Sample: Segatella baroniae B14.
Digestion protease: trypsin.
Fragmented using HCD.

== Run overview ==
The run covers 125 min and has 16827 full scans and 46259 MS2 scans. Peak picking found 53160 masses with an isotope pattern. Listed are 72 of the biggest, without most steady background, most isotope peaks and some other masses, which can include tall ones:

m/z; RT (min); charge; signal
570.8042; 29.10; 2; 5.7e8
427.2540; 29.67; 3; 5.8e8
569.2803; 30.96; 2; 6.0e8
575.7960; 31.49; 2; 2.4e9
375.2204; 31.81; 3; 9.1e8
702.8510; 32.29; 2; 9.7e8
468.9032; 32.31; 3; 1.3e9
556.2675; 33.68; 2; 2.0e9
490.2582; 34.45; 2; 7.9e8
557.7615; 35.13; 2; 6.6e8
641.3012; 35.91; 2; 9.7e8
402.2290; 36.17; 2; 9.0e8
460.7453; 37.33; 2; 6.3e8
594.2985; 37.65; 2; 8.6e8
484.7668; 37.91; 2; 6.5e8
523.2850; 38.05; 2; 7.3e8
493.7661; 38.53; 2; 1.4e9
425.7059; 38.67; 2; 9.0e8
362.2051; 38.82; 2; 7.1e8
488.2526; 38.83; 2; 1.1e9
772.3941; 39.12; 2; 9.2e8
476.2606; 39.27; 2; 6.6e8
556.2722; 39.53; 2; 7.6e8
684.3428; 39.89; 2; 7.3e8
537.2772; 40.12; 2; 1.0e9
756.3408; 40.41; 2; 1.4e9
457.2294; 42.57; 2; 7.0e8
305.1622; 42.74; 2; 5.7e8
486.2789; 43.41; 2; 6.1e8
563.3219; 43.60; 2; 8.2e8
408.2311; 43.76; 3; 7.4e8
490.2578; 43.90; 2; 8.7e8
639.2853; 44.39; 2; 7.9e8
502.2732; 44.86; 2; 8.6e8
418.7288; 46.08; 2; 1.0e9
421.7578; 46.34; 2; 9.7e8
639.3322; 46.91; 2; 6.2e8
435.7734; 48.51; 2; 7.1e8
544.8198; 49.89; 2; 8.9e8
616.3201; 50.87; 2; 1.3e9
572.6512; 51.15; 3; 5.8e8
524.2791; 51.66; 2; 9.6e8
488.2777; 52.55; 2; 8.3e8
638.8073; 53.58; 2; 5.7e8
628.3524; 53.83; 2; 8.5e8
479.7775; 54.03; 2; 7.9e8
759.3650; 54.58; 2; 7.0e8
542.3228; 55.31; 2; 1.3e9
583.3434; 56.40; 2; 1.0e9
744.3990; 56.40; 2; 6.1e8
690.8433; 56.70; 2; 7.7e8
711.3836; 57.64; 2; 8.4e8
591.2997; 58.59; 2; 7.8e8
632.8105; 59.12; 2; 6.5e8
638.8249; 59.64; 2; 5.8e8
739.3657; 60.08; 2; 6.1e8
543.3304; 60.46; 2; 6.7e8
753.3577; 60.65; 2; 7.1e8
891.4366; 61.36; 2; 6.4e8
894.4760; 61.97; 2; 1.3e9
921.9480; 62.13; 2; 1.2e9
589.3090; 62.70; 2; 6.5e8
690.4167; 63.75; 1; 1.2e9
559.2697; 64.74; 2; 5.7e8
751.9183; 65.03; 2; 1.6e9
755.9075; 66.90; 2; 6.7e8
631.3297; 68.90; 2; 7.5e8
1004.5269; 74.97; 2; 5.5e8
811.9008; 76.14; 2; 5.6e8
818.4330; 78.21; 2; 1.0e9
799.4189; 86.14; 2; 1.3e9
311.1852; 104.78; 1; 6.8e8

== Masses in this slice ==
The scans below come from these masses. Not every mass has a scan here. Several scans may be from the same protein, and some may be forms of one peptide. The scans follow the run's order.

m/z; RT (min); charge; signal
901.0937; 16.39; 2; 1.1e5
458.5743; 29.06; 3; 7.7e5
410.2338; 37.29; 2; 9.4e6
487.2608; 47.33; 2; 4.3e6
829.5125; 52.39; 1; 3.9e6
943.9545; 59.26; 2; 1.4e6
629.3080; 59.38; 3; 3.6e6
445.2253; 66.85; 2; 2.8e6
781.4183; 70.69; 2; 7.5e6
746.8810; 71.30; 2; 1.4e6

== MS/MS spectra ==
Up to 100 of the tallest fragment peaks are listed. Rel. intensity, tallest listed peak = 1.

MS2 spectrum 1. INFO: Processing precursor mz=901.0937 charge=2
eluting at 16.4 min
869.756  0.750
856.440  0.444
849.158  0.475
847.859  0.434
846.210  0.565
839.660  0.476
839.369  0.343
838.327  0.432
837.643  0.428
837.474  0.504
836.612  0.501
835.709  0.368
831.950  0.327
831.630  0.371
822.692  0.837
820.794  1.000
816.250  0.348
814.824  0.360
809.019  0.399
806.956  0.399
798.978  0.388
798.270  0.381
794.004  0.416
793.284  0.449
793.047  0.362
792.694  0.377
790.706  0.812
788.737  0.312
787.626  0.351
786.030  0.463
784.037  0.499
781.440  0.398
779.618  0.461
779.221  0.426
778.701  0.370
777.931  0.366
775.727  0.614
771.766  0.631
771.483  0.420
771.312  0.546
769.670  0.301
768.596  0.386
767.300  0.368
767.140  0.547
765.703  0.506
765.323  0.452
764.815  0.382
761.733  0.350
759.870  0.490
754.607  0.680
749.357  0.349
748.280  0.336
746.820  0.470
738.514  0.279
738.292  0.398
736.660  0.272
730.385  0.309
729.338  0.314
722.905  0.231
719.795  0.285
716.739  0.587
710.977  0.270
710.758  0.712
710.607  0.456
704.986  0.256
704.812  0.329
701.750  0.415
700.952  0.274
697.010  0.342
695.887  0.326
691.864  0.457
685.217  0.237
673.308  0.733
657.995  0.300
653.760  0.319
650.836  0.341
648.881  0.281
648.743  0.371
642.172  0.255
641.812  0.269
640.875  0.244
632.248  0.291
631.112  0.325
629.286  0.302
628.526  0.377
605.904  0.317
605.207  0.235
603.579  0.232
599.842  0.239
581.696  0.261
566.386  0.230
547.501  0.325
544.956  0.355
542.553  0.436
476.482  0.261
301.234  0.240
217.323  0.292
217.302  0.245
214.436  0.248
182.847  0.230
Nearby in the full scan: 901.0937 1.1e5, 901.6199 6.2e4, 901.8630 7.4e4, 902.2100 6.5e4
First choice: no peptide assigned

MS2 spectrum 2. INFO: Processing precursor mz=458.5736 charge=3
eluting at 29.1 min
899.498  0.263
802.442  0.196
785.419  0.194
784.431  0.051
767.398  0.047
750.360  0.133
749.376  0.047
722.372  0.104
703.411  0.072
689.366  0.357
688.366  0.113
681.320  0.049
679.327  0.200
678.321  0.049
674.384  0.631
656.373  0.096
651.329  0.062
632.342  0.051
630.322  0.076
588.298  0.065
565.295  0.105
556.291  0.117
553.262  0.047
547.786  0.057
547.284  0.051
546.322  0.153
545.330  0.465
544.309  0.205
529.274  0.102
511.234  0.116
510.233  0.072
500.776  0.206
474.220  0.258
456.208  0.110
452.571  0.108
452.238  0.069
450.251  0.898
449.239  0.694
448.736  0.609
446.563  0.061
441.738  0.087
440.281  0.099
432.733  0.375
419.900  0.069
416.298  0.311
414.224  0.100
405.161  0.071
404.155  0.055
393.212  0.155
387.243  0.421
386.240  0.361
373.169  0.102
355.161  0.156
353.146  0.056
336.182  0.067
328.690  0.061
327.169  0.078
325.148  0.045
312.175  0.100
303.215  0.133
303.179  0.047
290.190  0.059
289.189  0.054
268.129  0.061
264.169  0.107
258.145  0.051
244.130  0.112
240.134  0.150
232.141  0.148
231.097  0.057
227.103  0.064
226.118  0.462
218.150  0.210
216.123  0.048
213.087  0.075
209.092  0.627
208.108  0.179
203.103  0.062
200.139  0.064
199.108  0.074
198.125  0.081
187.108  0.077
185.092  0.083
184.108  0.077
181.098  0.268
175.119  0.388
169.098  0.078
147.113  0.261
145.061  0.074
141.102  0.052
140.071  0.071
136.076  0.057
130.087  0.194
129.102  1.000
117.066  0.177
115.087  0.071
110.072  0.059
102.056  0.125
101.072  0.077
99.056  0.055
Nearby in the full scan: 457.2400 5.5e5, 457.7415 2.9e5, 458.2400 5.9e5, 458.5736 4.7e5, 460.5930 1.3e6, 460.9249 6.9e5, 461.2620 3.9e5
First choice: no peptide assigned

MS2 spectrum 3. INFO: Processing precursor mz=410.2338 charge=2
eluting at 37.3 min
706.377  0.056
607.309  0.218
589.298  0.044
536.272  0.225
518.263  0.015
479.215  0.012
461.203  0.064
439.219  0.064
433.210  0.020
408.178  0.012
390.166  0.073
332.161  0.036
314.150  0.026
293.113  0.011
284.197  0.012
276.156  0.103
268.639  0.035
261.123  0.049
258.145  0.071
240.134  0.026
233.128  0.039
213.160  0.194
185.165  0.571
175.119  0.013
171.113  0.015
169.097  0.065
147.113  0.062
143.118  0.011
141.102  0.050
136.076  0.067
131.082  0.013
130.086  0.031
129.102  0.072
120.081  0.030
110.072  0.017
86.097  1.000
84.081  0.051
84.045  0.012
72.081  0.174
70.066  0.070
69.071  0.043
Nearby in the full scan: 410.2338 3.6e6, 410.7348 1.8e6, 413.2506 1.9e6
First choice: IVAPYEK [almost certain, 99%]
Protein: Flavodoxin-like fold domain-containing protein (PBR_1703, D8DV87, Segatella baroniae)
Fragment matches:
70.066  Imm-P
72.081  Imm-V
84.045  Imm-E-H2O
84.081  Imm-K-NH3
86.097  Imm-L/I
129.102  y1-H2O
130.086  y1-NH3
136.076  Imm-Y
141.102  internal AP-CO
143.118  internal VA-CO
147.113  y1
169.097  internal AP
171.113  internal VA
185.165  a2
213.160  b2
233.128  internal PY-CO
258.145  y2-H2O
261.123  internal PY
268.639  y4++
276.156  y2
284.197  b3
293.113  internal YE
332.161  internal APY
390.166  internal PYE
439.219  y3
461.203  internal APYE
518.263  y4-H2O
536.272  y4
589.298  y5-H2O
607.309  y5
706.377  y6

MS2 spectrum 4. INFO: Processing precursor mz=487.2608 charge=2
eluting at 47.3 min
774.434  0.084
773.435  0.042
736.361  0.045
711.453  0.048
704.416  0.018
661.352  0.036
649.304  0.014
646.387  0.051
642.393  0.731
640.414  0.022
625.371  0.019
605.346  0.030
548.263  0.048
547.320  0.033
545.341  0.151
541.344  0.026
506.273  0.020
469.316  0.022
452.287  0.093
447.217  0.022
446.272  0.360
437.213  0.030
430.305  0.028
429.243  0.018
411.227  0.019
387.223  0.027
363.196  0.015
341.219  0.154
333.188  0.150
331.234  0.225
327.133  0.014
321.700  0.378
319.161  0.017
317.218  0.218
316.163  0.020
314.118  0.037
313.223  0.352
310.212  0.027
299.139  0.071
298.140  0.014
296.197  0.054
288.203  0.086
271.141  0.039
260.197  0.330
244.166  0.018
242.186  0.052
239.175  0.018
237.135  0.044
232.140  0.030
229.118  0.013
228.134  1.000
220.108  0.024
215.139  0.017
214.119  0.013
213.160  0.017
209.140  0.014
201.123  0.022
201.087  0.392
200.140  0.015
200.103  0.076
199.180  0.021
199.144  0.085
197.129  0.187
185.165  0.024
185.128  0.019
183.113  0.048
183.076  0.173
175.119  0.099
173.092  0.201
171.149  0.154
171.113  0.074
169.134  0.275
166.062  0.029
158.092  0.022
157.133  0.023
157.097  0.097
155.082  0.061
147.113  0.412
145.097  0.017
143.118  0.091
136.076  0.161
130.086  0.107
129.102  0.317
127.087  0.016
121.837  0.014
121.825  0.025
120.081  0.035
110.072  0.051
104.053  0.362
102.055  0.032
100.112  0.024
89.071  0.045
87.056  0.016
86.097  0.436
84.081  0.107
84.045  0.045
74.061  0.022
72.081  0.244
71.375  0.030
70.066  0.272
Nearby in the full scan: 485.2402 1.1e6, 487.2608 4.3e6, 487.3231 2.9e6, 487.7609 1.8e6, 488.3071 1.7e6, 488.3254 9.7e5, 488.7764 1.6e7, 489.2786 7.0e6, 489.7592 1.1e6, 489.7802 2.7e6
First choice: EAMPVITGR [almost certain, 99%]
Protein: Flavodoxin-like fold domain-containing protein (PBR_1703, D8DV87, Segatella baroniae)
Fragment matches:
70.066  Imm-P
72.081  Imm-V
74.061  Imm-T
84.045  Imm-E-H2O
86.097  Imm-L/I
102.055  a1
104.053  Imm-M
158.092  y1-NH3
169.134  internal PV-CO
173.092  a2
175.119  y1
183.076  b2-H2O
185.165  internal VI-CO
197.129  internal PV
201.087  b2
213.160  internal VI
215.139  internal IT
232.140  y2
310.212  internal PVI
314.118  b3-H2O
316.163  y3-NH3
321.700  y6++
333.188  y3
387.223  y7++
429.243  y4-NH3
446.272  y4
545.341  y5
625.371  y6-NH3
642.393  y6
773.435  y7

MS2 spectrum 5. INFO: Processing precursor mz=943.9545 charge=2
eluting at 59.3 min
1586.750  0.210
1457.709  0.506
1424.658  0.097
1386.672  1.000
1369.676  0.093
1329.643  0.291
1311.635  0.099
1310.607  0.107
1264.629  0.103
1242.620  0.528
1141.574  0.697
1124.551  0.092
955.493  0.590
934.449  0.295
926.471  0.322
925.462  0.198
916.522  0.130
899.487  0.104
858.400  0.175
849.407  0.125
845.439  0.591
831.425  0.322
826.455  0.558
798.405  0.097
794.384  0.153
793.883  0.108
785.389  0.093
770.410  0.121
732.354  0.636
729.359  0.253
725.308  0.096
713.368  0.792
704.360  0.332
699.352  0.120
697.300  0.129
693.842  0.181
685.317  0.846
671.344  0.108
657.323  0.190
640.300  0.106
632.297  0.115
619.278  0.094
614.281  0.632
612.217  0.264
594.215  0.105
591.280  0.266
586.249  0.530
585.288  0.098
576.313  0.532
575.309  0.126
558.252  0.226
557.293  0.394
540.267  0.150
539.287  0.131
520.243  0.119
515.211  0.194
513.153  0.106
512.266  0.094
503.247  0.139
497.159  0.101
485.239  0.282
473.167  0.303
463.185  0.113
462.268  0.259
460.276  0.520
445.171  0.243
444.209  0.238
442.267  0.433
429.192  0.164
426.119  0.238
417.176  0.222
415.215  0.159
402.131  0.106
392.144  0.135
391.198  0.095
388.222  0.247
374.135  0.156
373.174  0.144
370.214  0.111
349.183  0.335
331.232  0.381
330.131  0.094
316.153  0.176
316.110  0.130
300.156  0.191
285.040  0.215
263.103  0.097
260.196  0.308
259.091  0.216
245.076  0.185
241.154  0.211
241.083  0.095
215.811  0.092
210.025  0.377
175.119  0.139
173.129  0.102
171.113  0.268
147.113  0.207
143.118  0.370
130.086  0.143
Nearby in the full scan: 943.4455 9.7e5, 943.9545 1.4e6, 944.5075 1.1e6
First choice: GLEEAGSTWELHNLSSR with an M+1 precursor [almost certain, 99%]
Protein: Flavodoxin-like fold domain-containing protein (PBR_1703, D8DV87, Segatella baroniae)
Fragment matches:
143.118  a2
171.113  b2
175.119  y1
241.083  internal EE-H2O
259.091  internal EE
300.156  b3
330.131  internal EEA
349.183  y3
417.176  internal TWE
429.192  b4
462.268  y4
576.313  y5
693.842  y12++
713.368  y6
729.359  y13++
793.883  y14++
794.384  y14++ isotope
826.455  y7
849.407  y15-H2O++
858.400  y15++
934.449  prec-H2O++
955.493  y8
1124.551  y9-NH3
1141.574  y9
1242.620  y10
1310.607  b12
1311.635  y11-H2O
1329.643  y11
1386.672  y12
1424.658  b13
1457.709  y13
1586.750  y14

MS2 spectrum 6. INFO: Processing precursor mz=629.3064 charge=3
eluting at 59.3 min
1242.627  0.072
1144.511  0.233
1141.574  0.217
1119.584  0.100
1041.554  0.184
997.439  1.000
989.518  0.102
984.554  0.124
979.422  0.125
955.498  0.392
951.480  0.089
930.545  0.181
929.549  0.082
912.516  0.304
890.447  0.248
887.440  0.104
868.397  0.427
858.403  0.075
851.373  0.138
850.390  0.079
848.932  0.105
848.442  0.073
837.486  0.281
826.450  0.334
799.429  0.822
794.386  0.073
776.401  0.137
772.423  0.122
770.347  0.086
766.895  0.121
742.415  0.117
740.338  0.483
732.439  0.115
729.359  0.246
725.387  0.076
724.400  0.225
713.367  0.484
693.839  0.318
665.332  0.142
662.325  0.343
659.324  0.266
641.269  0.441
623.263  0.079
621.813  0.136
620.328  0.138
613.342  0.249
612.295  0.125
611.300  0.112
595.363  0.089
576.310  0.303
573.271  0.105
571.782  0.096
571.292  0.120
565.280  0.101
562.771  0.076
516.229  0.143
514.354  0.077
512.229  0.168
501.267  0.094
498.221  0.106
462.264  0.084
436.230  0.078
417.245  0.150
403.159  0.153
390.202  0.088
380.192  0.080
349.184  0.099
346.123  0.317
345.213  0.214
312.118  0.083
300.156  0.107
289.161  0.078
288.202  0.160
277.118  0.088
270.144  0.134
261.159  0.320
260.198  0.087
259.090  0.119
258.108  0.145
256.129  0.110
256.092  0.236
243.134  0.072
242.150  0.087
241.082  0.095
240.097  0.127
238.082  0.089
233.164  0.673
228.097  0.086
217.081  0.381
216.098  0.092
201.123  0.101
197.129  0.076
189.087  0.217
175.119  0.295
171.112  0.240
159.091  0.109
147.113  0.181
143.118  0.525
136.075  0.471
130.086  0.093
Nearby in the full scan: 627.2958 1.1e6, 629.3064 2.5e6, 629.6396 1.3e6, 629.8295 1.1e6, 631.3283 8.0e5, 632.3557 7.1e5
First choice: GLEEAGSTWELHNLSSR [almost certain, 99%]
Protein: Flavodoxin-like fold domain-containing protein (PBR_1703, D8DV87, Segatella baroniae)
Fragment matches:
143.118  a2
159.091  Imm-W
171.112  b2
175.119  y1
216.098  internal AGS
240.097  internal EAG-H2O
258.108  internal EAG
300.156  b3
349.184  y3
380.192  internal ELH
462.264  y4
562.771  y9-NH3++
571.292  y9++
576.310  y5
621.813  y10++
665.332  y11++
693.839  y12++
713.367  y6
729.359  y13++
826.450  y7
858.403  y15++
955.498  y8
1141.574  y9
1242.627  y10

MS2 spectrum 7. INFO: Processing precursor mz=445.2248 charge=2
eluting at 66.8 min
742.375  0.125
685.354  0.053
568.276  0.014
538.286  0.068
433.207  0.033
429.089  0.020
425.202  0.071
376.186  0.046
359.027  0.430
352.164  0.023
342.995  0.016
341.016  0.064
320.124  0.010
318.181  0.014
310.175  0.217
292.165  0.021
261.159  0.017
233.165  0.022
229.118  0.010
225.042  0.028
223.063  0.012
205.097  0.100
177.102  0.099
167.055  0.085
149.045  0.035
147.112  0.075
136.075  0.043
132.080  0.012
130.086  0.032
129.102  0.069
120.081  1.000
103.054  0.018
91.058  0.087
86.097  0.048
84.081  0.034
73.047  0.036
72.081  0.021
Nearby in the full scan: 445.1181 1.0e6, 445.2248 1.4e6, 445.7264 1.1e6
First choice: FGFLDYK [almost certain, 99%]
Protein: Flavodoxin-like fold domain-containing protein (PBR_1703, D8DV87, Segatella baroniae)
Fragment matches:
84.081  Imm-K-NH3
86.097  Imm-L/I
120.081  Imm-F
129.102  y1-H2O
130.086  y1-NH3
136.075  Imm-Y
147.112  y1
177.102  a2
205.097  b2
229.118  internal LD
233.165  internal FL-CO
261.159  internal FL
292.165  y2-H2O
310.175  y2
318.181  internal GFL
352.164  b3
376.186  internal FLD
425.202  y3
433.207  internal GFLD
538.286  y4
685.354  y5
742.375  y6

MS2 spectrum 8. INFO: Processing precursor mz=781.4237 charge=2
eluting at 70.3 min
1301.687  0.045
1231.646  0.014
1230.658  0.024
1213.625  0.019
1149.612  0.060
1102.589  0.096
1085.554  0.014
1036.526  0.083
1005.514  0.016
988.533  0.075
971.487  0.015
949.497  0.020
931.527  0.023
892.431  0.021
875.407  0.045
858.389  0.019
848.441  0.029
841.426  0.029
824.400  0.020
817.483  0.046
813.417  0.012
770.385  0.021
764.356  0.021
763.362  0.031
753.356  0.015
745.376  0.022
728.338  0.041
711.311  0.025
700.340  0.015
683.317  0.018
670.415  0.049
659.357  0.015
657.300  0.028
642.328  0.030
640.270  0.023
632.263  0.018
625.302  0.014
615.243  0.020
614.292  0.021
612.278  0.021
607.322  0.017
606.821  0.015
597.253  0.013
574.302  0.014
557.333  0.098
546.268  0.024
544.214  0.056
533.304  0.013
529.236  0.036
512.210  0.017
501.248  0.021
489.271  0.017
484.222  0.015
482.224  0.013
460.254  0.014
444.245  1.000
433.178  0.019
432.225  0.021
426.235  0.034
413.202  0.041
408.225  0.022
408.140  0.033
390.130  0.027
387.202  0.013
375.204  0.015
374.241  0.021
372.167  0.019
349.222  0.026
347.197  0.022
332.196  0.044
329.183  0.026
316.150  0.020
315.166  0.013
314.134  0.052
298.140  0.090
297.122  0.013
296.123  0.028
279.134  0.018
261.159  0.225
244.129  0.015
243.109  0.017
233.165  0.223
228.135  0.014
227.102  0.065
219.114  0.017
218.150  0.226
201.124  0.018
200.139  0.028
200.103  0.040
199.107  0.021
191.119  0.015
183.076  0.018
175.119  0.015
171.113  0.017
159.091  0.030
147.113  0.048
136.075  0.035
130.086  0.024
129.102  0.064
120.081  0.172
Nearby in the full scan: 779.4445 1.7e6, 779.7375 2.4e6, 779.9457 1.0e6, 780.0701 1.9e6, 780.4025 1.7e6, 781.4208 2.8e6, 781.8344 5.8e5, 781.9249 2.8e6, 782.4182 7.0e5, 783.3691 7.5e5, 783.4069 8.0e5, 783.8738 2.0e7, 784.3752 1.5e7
First choice: LFAQNGNFLIPEAK [almost certain, 99%]
Protein: Flavodoxin-like fold domain-containing protein (PBR_1703, D8DV87, Segatella baroniae)
Fragment matches:
120.081  Imm-F
129.102  y1-H2O
130.086  y1-NH3
147.113  y1
191.119  internal FA-CO
199.107  internal PE-CO
200.103  internal AQ
200.139  y2-H2O
201.124  y2-NH3
218.150  y2
219.114  internal FA
227.102  internal PE
233.165  a2
243.109  internal QN
261.159  b2
298.140  internal PEA
329.183  y3-H2O
332.196  b3
347.197  y3
374.241  internal FLI
375.204  internal NFL
426.235  y4-H2O
432.225  internal GNFL
444.245  y4
460.254  b4
557.333  y5
574.302  b5
606.821  y11-H2O++
607.322  y11-NH3++
614.292  b6-NH3
670.415  y6
728.338  b7-NH3
817.483  y7
875.407  b8-NH3
892.431  b8
931.527  y8
988.533  y9
1005.514  b9
1085.554  y10-NH3
1102.589  y10
1213.625  y11-NH3
1230.658  y11
1301.687  y12

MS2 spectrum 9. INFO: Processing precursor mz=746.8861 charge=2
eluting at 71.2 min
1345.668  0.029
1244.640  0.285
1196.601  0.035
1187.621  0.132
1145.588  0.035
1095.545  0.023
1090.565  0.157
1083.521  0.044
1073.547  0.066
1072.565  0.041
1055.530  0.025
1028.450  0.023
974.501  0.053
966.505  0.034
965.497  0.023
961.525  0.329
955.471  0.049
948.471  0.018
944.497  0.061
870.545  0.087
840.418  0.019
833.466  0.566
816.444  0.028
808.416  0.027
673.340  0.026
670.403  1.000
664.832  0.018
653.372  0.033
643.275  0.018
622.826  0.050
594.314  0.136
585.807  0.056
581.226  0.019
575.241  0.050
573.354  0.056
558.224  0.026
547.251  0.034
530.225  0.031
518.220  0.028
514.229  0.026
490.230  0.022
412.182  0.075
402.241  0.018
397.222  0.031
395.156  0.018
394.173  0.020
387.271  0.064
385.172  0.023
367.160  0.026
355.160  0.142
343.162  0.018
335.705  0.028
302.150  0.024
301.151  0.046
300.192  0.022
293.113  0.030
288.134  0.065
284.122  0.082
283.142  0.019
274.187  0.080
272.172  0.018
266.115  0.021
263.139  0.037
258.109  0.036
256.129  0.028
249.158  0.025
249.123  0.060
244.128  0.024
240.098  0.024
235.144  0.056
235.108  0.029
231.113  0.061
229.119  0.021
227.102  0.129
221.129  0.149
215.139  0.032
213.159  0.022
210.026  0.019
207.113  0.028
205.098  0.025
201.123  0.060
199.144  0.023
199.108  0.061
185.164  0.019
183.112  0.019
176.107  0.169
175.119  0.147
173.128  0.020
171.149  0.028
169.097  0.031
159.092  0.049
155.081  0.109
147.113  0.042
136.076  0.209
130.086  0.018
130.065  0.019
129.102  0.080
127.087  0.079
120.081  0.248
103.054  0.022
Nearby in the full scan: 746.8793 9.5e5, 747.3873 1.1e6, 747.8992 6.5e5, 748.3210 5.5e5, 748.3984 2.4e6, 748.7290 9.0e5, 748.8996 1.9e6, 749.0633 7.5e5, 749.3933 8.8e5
First choice: FTGPEQYPWLVR [highly likely, 90%]
Protein: Flavodoxin-like fold domain-containing protein (PBR_1703, D8DV87, Segatella baroniae)
Fragment matches:
120.081  Imm-F
127.087  internal GP-CO
136.076  Imm-Y
155.081  internal GP
159.092  Imm-W
175.119  y1
185.164  internal LV-CO
199.108  internal PE-CO
213.159  internal LV
221.129  a2
227.102  internal PE
231.113  b2-H2O
240.098  internal EQ-H2O
249.123  b2
256.129  internal TGP
258.109  internal EQ
266.115  internal GPE-H2O
274.187  y2
284.122  internal GPE
288.134  b3-H2O
355.160  internal PEQ
385.172  internal TGPE
387.271  y3
397.222  internal PWL
412.182  internal GPEQ
514.229  b5-H2O
518.220  internal PEQY
573.354  y4
594.314  y9++
622.826  y10++
643.275  b6-NH3
653.372  y5-NH3
664.832  y11-NH3++
670.403  y5
816.444  y6-NH3
833.466  y6
944.497  y7-NH3
961.525  y7
1072.565  y8-H2O
1073.547  y8-NH3
1090.565  y8
1187.621  y9
1244.640  y10

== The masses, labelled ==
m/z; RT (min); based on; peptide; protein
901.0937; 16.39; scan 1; unknown; -
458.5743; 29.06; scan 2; unknown; -
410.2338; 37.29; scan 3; IVAPYEK; Flavodoxin-like fold domain-containing protein (D8DV87)
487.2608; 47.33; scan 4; EAMPVITGR; Flavodoxin-like fold domain-containing protein (D8DV87)
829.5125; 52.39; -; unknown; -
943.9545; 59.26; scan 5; GLEEAGSTWELHNLSSR with an M+1 precursor; Flavodoxin-like fold domain-containing protein (D8DV87)
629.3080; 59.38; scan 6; GLEEAGSTWELHNLSSR; Flavodoxin-like fold domain-containing protein (D8DV87)
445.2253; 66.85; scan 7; FGFLDYK; Flavodoxin-like fold domain-containing protein (D8DV87)
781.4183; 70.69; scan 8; LFAQNGNFLIPEAK; Flavodoxin-like fold domain-containing protein (D8DV87)
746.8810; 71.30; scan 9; FTGPEQYPWLVR; Flavodoxin-like fold domain-containing protein (D8DV87)

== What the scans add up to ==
- Scans 3, 4, 5, 6, 7, 8 and 9: 6 peptides of Flavodoxin-like fold domain-containing protein (PBR_1703, D8DV87, Segatella baroniae). These scans cover residues 80-86, 166-174, 203-219, 322-328, 332-345 and 347-358 of its 392 residues.